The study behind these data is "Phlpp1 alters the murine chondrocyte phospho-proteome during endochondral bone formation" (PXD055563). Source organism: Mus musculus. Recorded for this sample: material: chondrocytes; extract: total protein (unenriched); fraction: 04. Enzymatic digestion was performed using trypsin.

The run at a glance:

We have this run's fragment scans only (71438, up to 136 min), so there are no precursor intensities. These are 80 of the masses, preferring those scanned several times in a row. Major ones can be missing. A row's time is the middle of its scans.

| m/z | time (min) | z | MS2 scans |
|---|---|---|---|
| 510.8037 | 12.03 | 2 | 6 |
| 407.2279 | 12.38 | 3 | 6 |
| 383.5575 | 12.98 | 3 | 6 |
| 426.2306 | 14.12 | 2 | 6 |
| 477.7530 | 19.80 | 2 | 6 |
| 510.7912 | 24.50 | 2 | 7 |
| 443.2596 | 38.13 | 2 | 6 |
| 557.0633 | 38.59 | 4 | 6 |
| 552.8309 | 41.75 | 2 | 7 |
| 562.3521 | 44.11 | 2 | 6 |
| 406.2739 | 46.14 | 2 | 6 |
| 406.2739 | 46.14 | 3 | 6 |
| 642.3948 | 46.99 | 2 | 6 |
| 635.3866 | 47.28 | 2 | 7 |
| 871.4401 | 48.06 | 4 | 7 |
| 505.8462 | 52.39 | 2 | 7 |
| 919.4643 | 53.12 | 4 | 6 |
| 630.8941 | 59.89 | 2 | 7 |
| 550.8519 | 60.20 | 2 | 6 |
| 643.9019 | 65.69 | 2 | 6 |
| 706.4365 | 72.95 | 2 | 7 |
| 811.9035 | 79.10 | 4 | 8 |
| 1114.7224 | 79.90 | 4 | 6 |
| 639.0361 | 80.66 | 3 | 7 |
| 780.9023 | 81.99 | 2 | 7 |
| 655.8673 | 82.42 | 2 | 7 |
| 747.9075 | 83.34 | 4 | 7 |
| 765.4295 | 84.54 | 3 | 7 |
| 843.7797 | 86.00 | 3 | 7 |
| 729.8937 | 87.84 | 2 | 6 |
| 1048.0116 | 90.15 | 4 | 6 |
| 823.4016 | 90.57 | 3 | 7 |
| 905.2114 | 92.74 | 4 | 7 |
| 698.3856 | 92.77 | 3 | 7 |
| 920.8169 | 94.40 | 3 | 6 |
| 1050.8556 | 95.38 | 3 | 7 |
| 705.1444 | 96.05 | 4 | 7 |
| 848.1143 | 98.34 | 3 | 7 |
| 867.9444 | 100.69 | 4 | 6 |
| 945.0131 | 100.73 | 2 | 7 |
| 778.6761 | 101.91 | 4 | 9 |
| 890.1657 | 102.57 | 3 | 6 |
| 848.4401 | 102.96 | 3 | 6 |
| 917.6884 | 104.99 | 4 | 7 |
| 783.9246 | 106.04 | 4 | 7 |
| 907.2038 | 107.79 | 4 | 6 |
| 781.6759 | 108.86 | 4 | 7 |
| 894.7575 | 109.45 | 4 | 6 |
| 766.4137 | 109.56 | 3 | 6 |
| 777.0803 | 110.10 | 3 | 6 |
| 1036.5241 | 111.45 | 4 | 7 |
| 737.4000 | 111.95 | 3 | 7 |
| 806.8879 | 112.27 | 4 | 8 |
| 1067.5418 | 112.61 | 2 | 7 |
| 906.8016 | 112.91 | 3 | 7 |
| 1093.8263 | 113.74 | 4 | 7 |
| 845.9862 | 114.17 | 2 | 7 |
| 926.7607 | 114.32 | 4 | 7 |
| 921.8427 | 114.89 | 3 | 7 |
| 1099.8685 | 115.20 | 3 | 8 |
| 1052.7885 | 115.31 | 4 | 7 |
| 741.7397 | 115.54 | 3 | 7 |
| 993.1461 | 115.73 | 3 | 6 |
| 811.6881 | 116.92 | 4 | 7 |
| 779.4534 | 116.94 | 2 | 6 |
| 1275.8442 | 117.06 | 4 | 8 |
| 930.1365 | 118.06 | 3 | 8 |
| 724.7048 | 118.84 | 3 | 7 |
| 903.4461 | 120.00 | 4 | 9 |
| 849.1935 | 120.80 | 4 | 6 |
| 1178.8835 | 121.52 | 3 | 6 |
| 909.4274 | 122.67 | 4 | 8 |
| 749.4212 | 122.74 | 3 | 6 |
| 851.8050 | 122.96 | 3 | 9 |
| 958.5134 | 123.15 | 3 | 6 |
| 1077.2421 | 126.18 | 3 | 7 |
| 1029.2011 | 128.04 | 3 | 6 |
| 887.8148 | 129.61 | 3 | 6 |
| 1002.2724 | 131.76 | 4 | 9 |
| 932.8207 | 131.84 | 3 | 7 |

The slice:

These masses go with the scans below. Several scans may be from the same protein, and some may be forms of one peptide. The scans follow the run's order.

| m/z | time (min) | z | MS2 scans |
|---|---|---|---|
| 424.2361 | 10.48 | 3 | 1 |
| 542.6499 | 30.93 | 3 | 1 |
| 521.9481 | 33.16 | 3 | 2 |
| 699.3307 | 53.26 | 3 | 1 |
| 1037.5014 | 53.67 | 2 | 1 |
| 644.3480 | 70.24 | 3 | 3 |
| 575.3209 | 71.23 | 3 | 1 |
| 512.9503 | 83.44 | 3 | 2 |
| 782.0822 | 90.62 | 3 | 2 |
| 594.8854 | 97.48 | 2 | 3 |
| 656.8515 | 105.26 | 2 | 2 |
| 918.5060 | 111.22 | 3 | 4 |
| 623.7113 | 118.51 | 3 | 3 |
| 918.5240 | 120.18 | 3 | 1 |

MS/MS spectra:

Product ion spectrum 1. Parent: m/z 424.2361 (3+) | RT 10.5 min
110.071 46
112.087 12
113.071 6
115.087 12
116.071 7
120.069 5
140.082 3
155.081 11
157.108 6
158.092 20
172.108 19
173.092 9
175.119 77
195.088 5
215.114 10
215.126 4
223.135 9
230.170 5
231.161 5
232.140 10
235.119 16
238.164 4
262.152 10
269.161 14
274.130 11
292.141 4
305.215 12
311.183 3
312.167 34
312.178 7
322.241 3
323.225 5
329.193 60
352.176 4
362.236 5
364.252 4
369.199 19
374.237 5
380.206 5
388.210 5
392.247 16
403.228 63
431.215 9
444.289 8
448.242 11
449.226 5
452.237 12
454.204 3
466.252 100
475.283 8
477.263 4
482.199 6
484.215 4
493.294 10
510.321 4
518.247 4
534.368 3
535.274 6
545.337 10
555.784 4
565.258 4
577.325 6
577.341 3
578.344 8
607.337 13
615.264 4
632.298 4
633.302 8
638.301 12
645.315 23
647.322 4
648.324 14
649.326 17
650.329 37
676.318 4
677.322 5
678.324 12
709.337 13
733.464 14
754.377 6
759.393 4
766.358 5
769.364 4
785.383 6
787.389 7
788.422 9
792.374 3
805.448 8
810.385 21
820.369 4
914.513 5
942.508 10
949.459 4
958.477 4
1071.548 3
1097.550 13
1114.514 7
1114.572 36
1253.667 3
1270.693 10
Top hit: (tmtpro)-RTAGDHPGR - 0.99
Fragment annotation: 110.071 imm H; 112.087 imm R-NH3; 155.081 internal-PG; 157.108 y1-H2O; 158.092 y1-NH3; 173.092 internal-TA; 175.119 y1; 215.114 y2-NH3; 231.161 b1^2; 232.140 y2; 235.119 internal-HP; 292.141 internal-HPG; 305.215 tag ion; 311.183 y3-H2O; 312.167 y3-NH3; 329.193 y3; 403.228 b5^2; 448.242 y4-H2O; 449.226 y4-NH3; 466.252 y4; 534.368 a2; 545.337 b2-NH3; 638.301 y6; 709.337 y7; 788.422 b5-NH3; 792.374 y8-H2O; 805.448 b5; 810.385 y8; 914.513 a6; 942.508 b6; 1270.693 precursor

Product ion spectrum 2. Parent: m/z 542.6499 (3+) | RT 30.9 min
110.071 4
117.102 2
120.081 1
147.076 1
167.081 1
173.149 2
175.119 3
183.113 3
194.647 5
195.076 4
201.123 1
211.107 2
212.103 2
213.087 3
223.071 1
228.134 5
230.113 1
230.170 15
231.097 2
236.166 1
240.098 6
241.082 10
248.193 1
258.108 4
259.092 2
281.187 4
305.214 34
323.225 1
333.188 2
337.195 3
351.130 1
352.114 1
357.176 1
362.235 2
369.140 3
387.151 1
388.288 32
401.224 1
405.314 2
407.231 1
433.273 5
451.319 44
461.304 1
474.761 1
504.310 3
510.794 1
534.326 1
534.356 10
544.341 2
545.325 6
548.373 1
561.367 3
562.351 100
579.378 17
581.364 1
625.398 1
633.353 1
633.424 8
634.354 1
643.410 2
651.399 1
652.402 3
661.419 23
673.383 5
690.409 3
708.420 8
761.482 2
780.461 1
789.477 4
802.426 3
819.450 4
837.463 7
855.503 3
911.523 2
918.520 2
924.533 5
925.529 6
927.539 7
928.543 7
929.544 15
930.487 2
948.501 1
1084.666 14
Top hit: K(tmtpro)EVQEEQK(tmtpro) - 0.90
Fragment annotation: 228.134 internal-VQ; 230.113 internal-QE-CO; 231.097 internal-EE-CO; 240.098 internal-QE-H2O; 241.082 internal-EE-H2O; 258.108 internal-QE; 259.092 internal-EE; 305.214 tag ion; 357.176 internal-EVQ; 369.140 internal-QEE-H2O; 387.151 internal-QEE; 405.314 a1; 451.319 y1; 534.356 a2; 544.341 b2-H2O; 545.325 b2-NH3; 561.367 y2-H2O; 562.351 b2; 579.378 y2; 633.424 a3; 643.410 b3-H2O; 661.419 b3; 690.409 y3-H2O; 708.420 y3; 761.482 a4; 789.477 b4; 819.450 y4-H2O; 837.463 y4; 918.520 b5; 948.501 y5-NH3

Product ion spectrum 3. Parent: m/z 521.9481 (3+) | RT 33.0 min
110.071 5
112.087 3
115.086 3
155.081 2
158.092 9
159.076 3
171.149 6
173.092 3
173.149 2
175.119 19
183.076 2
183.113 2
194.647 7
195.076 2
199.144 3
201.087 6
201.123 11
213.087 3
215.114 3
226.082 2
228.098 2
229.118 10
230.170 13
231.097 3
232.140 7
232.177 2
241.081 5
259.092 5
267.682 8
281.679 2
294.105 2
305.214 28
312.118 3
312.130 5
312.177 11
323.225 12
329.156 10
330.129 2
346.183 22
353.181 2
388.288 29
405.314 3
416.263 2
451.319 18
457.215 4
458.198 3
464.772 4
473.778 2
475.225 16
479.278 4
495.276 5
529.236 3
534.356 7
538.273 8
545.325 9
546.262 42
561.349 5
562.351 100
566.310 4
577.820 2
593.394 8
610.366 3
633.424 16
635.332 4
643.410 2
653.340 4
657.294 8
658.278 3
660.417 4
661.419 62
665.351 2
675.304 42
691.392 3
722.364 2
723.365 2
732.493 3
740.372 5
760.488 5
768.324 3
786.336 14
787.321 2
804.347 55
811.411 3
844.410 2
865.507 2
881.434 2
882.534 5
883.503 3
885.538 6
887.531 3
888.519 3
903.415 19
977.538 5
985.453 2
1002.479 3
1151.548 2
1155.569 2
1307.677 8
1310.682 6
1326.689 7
Top hit: K(tmtpro)EVVEEAENGR - 0.95
Fragment annotation: 112.087 imm R-NH3; 158.092 y1-NH3; 171.149 internal-VV-CO; 173.092 internal-EA-CO; 175.119 y1; 183.076 internal-EA-H2O; 199.144 internal-VV; 201.087 internal-EA; 201.123 internal-EV-CO; 215.114 y2-NH3; 229.118 internal-EV; 231.097 internal-EE-CO; 232.140 y2; 241.081 internal-EE-H2O; 259.092 internal-EE; 281.679 b2^2; 305.214 tag ion; 312.118 internal-EEA-H2O; 329.156 y3-NH3; 330.129 internal-EEA; 346.183 y3; 405.314 a1; 457.215 y4-H2O; 458.198 y4-NH3; 475.225 y4; 529.236 y5-NH3; 534.356 a2; 545.325 b2-NH3; 546.262 y5; 562.351 b2; 633.424 a3; 643.410 b3-H2O; 657.294 y6-H2O; 658.278 y6-NH3; 661.419 b3; 675.304 y6; 732.493 a4; 760.488 b4; 786.336 y7-H2O; 787.321 y7-NH3; 804.347 y7; 903.415 y8; 985.453 y9-NH3; 1002.479 y9

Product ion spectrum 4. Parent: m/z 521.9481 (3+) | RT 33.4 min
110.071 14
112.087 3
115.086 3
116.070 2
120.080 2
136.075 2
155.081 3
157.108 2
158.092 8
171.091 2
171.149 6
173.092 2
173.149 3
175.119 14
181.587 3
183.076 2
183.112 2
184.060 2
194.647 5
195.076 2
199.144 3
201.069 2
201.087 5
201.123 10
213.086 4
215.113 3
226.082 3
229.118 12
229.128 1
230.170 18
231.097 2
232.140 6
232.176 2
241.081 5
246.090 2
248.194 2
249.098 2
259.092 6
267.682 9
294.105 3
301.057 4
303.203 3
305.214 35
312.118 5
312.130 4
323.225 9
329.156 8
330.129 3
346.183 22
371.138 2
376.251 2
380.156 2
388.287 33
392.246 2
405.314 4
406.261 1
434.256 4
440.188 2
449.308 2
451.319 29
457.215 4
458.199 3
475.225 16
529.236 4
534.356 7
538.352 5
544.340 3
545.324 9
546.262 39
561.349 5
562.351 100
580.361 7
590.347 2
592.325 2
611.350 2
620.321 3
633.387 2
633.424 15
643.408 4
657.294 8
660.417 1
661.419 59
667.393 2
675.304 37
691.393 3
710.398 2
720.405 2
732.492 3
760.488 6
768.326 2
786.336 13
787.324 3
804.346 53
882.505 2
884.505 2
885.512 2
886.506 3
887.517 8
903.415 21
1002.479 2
The same precursor as scan 3 and at about the same time. The peaks in common include scan 3's y2, y3, y4, y5, y6, y7, y8 and y9.
Top hit: K(tmtpro)EVVEEAENGR - 0.95 / (tmtpro)-KEVVEEAENGR - 0.05
Fragment annotation under the best match: 112.087 imm R-NH3; 157.108 y1-H2O; 158.092 y1-NH3; 171.149 internal-VV-CO; 173.092 internal-EA-CO; 175.119 y1; 183.076 internal-EA-H2O; 199.144 internal-VV; 201.087 internal-EA; 201.123 internal-EV-CO; 215.113 y2-NH3; 229.118 internal-EV; 231.097 internal-EE-CO; 232.140 y2; 241.081 internal-EE-H2O; 259.092 internal-EE; 305.214 tag ion; 312.118 internal-EEA-H2O; 329.156 y3-NH3; 330.129 internal-EEA; 346.183 y3; 405.314 a1; 457.215 y4-H2O; 458.199 y4-NH3; 475.225 y4; 529.236 y5-NH3; 534.356 a2; 544.340 b2-H2O; 545.324 b2-NH3; 546.262 y5; 562.351 b2; 633.424 a3; 643.408 b3-H2O; 657.294 y6-H2O; 661.419 b3; 675.304 y6; 732.492 a4; 760.488 b4; 786.336 y7-H2O; 787.324 y7-NH3; 804.346 y7; 903.415 y8; 1002.479 y9

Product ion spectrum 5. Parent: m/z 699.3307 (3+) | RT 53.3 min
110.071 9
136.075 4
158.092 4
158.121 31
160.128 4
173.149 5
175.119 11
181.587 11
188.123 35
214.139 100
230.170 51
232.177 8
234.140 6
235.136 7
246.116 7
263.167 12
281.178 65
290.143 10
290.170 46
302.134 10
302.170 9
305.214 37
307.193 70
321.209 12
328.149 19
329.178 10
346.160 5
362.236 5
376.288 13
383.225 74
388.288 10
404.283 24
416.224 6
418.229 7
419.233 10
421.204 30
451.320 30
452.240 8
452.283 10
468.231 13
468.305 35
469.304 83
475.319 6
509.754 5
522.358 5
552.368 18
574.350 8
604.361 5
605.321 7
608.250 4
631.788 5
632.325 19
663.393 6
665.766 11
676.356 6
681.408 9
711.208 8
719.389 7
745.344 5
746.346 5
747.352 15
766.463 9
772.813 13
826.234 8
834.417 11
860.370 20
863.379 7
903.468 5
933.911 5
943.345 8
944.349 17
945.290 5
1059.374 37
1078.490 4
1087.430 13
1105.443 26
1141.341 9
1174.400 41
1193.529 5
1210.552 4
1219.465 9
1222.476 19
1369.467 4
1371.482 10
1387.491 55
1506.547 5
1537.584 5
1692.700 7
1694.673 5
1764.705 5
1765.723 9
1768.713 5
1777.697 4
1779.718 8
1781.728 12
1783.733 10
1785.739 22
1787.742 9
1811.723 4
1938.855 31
Top hit: (tmtpro)-VAEDDEDDDVDTK(tmtpro) with a sodium ion in place of a proton (+21.982 Da) (unlocalised) - 0.40
Fragment annotation: 305.214 tag ion; 376.288 a1; 404.283 b1; 451.320 y1; 452.240 y5^2; 475.319 b2; 509.754 y6^2; 552.368 y2; 604.361 b3; 631.788 y8^2; 719.389 b4; 766.463 y4; 834.417 b5; 903.468 y5; 1078.490 b7; 1692.700 y12

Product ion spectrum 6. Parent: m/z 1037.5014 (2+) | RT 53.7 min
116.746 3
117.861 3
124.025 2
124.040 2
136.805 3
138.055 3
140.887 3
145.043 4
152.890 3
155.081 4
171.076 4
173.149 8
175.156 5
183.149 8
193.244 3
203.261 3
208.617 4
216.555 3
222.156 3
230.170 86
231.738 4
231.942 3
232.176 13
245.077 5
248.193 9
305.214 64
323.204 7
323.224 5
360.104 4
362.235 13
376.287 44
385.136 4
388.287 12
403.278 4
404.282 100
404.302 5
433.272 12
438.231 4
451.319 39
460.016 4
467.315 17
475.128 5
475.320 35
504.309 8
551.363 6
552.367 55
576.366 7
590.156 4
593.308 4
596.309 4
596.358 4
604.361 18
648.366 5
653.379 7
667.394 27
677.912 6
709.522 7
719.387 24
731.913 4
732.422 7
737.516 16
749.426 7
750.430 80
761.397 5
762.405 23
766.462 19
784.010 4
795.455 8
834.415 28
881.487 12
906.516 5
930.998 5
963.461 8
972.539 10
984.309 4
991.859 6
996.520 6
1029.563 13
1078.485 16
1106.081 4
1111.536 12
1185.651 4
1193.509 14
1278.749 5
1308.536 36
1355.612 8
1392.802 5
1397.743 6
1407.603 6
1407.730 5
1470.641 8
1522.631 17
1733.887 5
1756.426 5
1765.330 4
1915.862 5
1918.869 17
Top hit: (tmtpro)-VAEDDEDDDVDTK(tmtpro) - 0.99
Fragment annotation: 245.077 internal-ED; 305.214 tag ion; 360.104 internal-EDD; 376.287 a1; 404.282 b1; 451.319 y1; 475.128 internal-DDED; 475.320 b2; 552.367 y2; 576.366 a3; 604.361 b3; 667.394 y3; 719.387 b4; 766.462 y4; 834.415 b5; 881.487 y5; 963.461 b6; 996.520 y6; 1078.485 b7; 1111.536 y7; 1193.509 b8; 1308.536 b9; 1355.612 y9; 1407.603 b10; 1470.641 y10; 1522.631 b11

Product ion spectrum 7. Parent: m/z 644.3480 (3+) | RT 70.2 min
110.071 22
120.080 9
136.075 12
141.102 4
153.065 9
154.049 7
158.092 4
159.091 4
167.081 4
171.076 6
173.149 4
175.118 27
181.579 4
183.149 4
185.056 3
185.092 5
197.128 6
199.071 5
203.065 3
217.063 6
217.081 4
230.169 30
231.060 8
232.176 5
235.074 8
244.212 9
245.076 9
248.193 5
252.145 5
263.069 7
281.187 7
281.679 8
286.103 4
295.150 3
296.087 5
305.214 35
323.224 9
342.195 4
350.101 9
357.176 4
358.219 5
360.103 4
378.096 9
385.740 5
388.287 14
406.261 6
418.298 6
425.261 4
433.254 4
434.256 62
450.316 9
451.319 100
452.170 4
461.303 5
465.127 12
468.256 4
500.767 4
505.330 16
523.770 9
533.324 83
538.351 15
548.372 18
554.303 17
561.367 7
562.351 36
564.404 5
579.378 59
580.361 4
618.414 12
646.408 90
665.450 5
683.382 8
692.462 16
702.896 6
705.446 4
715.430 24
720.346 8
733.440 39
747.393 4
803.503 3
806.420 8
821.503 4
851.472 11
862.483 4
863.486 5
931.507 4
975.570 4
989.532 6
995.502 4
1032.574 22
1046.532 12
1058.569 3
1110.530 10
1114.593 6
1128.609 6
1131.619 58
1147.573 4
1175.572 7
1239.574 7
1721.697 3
Top hit: (tmtpro)-EVLSM(ox)DDEIQK(tmtpro) - 0.99
Fragment annotation: 203.065 internal-DD-CO; 217.063 internal-SM(ox)-H2O; 217.081 internal-DE-CO; 231.060 internal-DD; 235.074 internal-SM(ox); 245.076 internal-DE; 263.069 internal-M(ox)D; 281.679 y2-NH3^2; 305.214 tag ion; 350.101 internal-SM(ox)D; 360.103 internal-DDE; 378.096 internal-M(ox)DD; 406.261 a1; 434.256 b1; 451.319 y1; 465.127 internal-SM(ox)DD; 505.330 a2; 533.324 b2; 561.367 y2-H2O; 562.351 y2-NH3; 579.378 y2; 618.414 a3; 646.408 b3; 692.462 y3; 705.446 a4; 715.430 b4-H2O; 733.440 b4; 821.503 y4; 931.507 b6-CH4SO; 995.502 b6; 1046.532 b7-CH4SO; 1110.530 b7; 1175.572 b8-CH4SO; 1239.574 b8

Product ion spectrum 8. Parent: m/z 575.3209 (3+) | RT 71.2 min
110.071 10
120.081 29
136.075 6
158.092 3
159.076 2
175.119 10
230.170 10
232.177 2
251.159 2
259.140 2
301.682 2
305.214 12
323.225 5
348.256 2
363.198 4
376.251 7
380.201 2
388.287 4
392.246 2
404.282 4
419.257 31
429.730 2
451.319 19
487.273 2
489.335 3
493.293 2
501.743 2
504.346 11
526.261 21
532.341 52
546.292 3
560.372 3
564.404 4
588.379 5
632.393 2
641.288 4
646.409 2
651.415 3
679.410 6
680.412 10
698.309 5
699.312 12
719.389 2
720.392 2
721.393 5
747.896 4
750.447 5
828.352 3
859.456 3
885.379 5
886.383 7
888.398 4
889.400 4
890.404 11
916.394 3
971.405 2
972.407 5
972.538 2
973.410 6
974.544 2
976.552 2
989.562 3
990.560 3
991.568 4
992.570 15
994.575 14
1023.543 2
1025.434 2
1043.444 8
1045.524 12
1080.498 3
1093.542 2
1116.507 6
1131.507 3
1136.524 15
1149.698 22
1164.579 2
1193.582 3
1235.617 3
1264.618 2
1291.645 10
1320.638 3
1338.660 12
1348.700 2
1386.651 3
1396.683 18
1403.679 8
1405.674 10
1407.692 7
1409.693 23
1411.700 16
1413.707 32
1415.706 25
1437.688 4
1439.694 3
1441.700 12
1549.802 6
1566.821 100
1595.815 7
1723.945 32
Top hit: (tmtpro)-ALAAGGYDVEK(tmtpro) + a sodium ion in place of a proton (+21.982 Da) (site open) - 0.40
Fragment annotation: 136.075 imm Y; 305.214 tag ion; 348.256 a1; 376.251 b1; 451.319 y1; 489.335 b2; 560.372 b3; 1045.524 b8; 1093.542 y7; 1164.579 y8; 1235.617 y9; 1348.700 y10; 1723.945 precursor

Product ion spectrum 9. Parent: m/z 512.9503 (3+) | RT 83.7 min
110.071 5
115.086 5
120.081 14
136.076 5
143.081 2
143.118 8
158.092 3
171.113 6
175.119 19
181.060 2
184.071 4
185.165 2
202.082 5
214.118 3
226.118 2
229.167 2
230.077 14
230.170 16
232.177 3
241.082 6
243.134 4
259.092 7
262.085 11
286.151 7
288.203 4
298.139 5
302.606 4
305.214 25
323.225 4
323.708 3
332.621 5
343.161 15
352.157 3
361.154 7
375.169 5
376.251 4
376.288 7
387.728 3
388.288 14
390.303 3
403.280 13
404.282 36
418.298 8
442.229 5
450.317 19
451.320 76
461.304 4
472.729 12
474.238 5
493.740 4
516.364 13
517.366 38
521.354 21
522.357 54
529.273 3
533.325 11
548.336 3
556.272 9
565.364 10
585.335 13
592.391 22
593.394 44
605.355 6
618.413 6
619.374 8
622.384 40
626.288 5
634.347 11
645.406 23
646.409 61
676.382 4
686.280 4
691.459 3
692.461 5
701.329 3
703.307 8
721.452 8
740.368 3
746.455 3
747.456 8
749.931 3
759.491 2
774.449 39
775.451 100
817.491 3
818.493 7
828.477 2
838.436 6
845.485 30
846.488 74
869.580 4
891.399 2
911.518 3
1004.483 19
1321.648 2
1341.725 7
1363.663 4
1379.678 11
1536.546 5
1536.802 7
Top hit: NDIVNM(ox)LVGNK(tmtpro) - 0.99
Fragment annotation: 202.082 a2; 230.077 b2; 305.214 tag ion; 343.161 b3; 442.229 b4; 451.320 y1; 548.336 y2-NH3; 556.272 b5; 565.364 y2; 605.355 y3-NH3; 622.384 y3; 686.280 b6-NH3; 703.307 b6; 721.452 y4

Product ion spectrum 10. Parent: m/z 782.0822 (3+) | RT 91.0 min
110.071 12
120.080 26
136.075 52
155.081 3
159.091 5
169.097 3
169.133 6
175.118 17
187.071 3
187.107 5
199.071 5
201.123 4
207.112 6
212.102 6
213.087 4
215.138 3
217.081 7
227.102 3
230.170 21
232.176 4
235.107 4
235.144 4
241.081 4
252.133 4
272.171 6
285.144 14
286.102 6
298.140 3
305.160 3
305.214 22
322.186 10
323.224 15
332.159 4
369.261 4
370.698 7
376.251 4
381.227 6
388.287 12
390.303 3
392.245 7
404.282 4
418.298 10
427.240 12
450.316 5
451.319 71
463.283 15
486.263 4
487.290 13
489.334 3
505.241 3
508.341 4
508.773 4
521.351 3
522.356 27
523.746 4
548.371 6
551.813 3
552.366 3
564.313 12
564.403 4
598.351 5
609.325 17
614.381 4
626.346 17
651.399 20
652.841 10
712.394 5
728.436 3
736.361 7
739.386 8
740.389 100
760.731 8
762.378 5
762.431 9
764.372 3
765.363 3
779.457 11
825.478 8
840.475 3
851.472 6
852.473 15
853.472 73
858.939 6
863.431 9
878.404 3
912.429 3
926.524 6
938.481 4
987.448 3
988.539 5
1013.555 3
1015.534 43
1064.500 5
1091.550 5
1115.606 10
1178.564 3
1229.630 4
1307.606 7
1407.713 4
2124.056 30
Top hit: (tmtpro)-SAYNIYVSESFQEAK(tmtpro) - 0.99
Fragment annotation: 120.080 imm F; 136.075 imm Y; 169.097 internal-VS-H2O; 187.107 internal-VS; 199.071 internal-SE-H2O; 207.112 internal-AY-CO; 217.081 internal-SE; 235.107 internal-AY; 305.214 tag ion; 381.227 y4-H2O^2; 392.245 b1; 451.319 y1; 463.283 b2; 522.356 y2; 598.351 a3; 626.346 b3; 651.399 y3; 712.394 a4; 740.389 b4; 762.431 y4-NH3; 779.457 y4; 825.478 a5; 853.472 b5; 926.524 y5; 1013.555 y6; 1115.606 b7; 1229.630 y8

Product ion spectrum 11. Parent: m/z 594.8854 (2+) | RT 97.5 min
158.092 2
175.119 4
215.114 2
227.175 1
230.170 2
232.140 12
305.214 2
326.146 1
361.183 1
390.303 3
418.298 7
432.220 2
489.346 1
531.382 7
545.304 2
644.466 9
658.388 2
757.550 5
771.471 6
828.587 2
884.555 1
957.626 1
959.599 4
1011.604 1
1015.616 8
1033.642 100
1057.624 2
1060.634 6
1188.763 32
Top hit: (tmtpro)-IILLAEGR - 0.99
Fragment annotation: 158.092 y1-NH3; 175.119 y1; 215.114 y2-NH3; 232.140 y2; 305.214 tag ion; 361.183 y3; 390.303 a1; 418.298 b1; 432.220 y4; 531.382 b2; 545.304 y5; 644.466 b3; 658.388 y6; 757.550 b4; 771.471 y7; 828.587 b5; 957.626 b6; 1188.763 precursor

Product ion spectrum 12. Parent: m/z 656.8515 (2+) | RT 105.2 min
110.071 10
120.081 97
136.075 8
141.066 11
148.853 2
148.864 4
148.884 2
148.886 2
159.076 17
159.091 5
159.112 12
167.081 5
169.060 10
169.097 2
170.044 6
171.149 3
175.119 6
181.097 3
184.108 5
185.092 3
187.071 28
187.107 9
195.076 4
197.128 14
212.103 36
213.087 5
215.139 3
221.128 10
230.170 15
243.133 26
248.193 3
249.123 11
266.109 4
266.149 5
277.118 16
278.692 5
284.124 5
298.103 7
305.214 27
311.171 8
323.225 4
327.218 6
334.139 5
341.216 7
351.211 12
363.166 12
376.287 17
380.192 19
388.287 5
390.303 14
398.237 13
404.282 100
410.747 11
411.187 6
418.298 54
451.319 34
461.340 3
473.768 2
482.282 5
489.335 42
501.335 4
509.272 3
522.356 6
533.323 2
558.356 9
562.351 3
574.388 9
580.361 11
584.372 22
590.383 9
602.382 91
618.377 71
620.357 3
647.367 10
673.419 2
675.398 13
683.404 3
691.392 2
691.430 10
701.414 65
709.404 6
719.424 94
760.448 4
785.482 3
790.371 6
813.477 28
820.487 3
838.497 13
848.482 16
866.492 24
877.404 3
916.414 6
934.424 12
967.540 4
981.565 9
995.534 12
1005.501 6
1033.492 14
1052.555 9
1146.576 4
Top hit: (tmtpro)-LAETFEGEL - 0.98
Fragment annotation: 120.081 imm F; 243.133 y2-H2O; 305.214 tag ion; 334.139 internal-FEG; 390.303 a1; 418.298 b1; 461.340 a2; 489.335 b2; 590.383 a3; 618.377 b3; 691.430 a4; 701.414 b4-H2O; 719.424 b4; 838.497 a5; 848.482 b5-H2O; 866.492 b5; 967.540 a6; 995.534 b6; 1052.555 b7

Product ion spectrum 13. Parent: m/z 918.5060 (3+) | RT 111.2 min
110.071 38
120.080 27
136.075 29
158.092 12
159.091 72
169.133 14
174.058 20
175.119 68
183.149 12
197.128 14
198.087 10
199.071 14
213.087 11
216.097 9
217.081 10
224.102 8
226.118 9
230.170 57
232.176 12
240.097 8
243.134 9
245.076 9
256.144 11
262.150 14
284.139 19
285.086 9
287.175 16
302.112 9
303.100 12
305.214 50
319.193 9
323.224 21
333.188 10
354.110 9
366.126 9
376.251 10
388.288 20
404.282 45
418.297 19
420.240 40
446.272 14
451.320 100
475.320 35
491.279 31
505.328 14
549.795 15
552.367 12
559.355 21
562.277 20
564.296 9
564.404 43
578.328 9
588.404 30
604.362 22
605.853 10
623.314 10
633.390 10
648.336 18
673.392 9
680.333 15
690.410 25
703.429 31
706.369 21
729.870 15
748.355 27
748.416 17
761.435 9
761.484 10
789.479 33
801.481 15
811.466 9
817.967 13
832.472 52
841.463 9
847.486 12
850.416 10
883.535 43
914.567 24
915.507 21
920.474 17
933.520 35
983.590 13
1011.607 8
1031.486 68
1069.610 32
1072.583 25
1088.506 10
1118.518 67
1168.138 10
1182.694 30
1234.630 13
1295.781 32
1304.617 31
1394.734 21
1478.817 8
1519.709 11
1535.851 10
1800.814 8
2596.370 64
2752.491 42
Top hit: (tmtpro)-SLQGVHGDM(ox)NVILWPIQSGILR - 0.98
Fragment annotation: 110.071 imm H; 158.092 y1-NH3; 159.091 imm W; 175.119 y1; 305.214 tag ion; 505.328 b2; 549.795 b8^2; 623.314 b9^2; 633.390 b3; 673.392 y6; 680.333 b10^2; 690.410 b4; 729.870 b11^2; 761.484 a5; 789.479 b5; 883.535 y8; 1069.610 y9; 1182.694 y10; 1295.781 y11; 1394.734 b11-CH4SO

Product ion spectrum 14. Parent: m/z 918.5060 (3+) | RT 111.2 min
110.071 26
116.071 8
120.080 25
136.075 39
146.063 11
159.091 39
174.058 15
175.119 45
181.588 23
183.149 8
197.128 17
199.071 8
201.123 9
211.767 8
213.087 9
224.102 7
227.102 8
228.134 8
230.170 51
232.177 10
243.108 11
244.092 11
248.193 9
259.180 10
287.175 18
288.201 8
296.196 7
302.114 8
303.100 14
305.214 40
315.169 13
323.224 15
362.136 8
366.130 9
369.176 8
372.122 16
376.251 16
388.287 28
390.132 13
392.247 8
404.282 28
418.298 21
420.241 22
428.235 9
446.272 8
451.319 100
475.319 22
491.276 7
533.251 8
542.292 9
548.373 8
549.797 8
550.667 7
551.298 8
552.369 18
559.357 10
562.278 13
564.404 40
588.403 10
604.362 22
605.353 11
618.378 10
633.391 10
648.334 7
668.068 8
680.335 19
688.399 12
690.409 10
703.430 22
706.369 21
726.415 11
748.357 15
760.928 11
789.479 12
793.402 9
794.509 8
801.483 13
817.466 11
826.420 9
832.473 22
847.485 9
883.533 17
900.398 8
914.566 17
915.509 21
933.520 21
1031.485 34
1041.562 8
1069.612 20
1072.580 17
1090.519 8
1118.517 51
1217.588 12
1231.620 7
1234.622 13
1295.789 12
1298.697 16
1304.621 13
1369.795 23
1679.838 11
The same precursor as scan 13 and at about the same time. Recurring here: scan 13's b4, b5, b8^2, b10^2, y1, y8, y9 and y11.
Top hit: (tmtpro)-SLQGVHGDM(ox)NVILWPIQSGILR - 0.85
Fragment annotation: 110.071 imm H; 159.091 imm W; 175.119 y1; 288.201 y2; 305.214 tag ion; 392.247 b1; 549.797 b8^2; 633.391 b3; 680.335 b10^2; 690.409 b4; 789.479 b5; 883.533 y8; 1069.612 y9; 1295.789 y11

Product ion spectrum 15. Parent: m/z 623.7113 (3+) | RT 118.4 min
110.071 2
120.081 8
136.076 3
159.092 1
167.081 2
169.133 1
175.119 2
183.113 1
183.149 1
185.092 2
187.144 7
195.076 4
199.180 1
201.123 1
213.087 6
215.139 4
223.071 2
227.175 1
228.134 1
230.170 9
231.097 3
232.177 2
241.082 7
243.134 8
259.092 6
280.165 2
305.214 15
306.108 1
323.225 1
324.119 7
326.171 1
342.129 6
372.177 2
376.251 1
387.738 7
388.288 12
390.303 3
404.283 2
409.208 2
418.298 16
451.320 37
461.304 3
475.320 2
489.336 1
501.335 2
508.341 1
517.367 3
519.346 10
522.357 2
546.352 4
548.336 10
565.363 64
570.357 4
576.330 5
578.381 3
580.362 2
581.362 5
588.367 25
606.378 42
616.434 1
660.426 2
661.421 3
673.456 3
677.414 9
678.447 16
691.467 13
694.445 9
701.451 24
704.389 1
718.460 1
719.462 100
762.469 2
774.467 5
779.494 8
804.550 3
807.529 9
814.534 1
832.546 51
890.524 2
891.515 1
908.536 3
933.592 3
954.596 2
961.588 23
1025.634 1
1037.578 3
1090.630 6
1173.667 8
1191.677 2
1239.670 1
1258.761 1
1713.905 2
Top hit: (tmtpro)-LTSLLEETLNK(tmtpro) - 0.99
Fragment annotation: 183.113 internal-SL-H2O; 187.144 internal-TL-CO; 199.180 internal-LL-CO; 201.123 internal-SL; 213.087 internal-ET-H2O; 215.139 internal-TL; 227.175 internal-LL; 228.134 internal-LN; 231.097 internal-ET; 241.082 internal-EE-H2O; 243.134 internal-LE; 259.092 internal-EE; 305.214 tag ion; 372.177 internal-LEE; 390.303 a1; 418.298 b1; 451.320 y1; 501.335 b2-H2O; 519.346 b2; 548.336 y2-NH3; 565.363 y2; 578.381 a3; 588.367 b3-H2O; 606.378 b3; 661.421 y3-NH3; 678.447 y3; 691.467 a4; 701.451 b4-H2O; 719.462 b4; 762.469 y4-NH3; 779.494 y4; 804.550 a5; 814.534 b5-H2O; 832.546 b5; 890.524 y5-H2O; 891.515 y5-NH3; 908.536 y5; 933.592 a6; 961.588 b6; 1037.578 y6; 1090.630 b7; 1173.667 b8-H2O; 1191.677 b8

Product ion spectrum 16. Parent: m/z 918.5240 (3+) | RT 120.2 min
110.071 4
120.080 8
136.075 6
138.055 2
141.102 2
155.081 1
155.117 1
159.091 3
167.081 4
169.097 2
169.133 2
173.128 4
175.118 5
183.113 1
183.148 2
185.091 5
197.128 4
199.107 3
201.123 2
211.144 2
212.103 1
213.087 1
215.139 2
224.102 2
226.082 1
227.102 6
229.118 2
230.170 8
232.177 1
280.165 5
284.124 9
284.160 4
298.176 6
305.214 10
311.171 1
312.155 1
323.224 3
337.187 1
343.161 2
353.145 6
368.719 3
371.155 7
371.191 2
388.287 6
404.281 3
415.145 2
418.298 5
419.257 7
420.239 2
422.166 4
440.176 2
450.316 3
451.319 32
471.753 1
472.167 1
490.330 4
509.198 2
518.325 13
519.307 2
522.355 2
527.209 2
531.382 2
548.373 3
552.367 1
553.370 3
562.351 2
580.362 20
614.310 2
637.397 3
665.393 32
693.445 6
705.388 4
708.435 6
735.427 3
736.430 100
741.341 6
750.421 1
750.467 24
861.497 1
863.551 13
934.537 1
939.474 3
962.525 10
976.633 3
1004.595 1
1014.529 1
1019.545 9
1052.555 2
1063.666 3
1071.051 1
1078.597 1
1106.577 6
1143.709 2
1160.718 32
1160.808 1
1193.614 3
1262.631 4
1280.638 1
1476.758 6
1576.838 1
Top hit: (tmtpro)-NVFAPEGSSSLTVPSLLGLEK(tmtpro) - 0.99
Fragment annotation: 120.080 imm F; 141.102 internal-AP-CO; 167.081 internal-PS-H2O; 169.097 internal-AP; 169.133 internal-VP-CO; 173.128 internal-SL-CO; 183.113 internal-SL-H2O; 185.091 internal-PS; 197.128 internal-VP; 199.107 internal-PE-CO; 201.123 internal-SL; 215.139 internal-LT; 227.102 internal-PE; 280.165 internal-TVP-H2O; 284.124 internal-PEG; 284.160 internal-VPS; 298.176 internal-TVP; 305.214 tag ion; 371.155 internal-PEGS; 419.257 b1; 451.319 y1; 490.330 a2; 518.325 b2; 562.351 y2-H2O; 580.362 y2; 637.397 a3; 665.393 b3; 693.445 y3; 708.435 a4; 736.430 b4; 750.467 y4; 863.551 y5; 962.525 b6; 976.633 y6; 1019.545 b7; 1063.666 y7; 1106.577 b8; 1160.718 y8; 1193.614 b9; 1262.631 b10-H2O; 1280.638 b10; 1476.758 b12-H2O

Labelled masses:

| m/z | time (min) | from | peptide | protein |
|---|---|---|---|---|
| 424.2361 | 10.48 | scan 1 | (tmtpro)-RTAGDHPGR | Gfpt1 |
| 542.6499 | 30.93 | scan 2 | K(tmtpro)EVQEEQK(tmtpro) | Nqo1 |
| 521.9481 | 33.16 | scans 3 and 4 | K(tmtpro)EVVEEAENGR | Ptma |
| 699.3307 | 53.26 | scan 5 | (tmtpro)-VAEDDEDDDVDTK(tmtpro) with a sodium ion in place of a proton (+21.982 Da); the site is not settled (only a guess) | Ptma, if the peptide is right |
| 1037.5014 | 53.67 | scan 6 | (tmtpro)-VAEDDEDDDVDTK(tmtpro) | Ptma |
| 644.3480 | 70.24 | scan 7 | (tmtpro)-EVLSM(ox)DDEIQK(tmtpro) | Gfpt1 |
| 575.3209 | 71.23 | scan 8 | (tmtpro)-ALAAGGYDVEK(tmtpro) with a sodium ion in place of a proton (+21.982 Da); the site is not settled (only a guess) | H1-5, if the peptide is right |
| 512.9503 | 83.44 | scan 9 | NDIVNM(ox)LVGNK(tmtpro) | Rab18 |
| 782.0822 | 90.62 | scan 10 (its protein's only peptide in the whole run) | (tmtpro)-SAYNIYVSESFQEAK(tmtpro) | Tfam (rests on one peptide) |
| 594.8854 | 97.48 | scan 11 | (tmtpro)-IILLAEGR | Ahcy |
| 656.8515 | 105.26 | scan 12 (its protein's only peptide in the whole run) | (tmtpro)-LAETFEGEL | Cacfd1 (rests on one peptide) |
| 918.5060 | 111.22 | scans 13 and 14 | (tmtpro)-SLQGVHGDM(ox)NVILWPIQSGILR | Nqo1 |
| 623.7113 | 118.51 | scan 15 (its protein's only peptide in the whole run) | (tmtpro)-LTSLLEETLNK(tmtpro) | Nrbp1 (rests on one peptide) |
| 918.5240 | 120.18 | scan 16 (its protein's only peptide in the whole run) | (tmtpro)-NVFAPEGSSSLTVPSLLGLEK(tmtpro) | Crybg3 (rests on one peptide) |

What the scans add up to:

- Scans 1 and 7: 2 peptides of Glutamine--fructose-6-phosphate aminotransferase [isomerizing] 1 (Gfpt1, P47856). These scans cover residues 312-320 and 535-545 of its 697 residues.
- Scans 2, 13 and 14: 2 peptides of NAD(P)H dehydrogenase [quinone] 1 (Nqo1, Q64669). These scans cover residues 157-178 and 241-248 of its 274 residues.
- Scans 3, 4 and 6: 2 peptides of Prothymosin alpha (Ptma, P26350). These scans cover residues 21-31 and 91-103 of its 111 residues. Scan 5 may belong here too.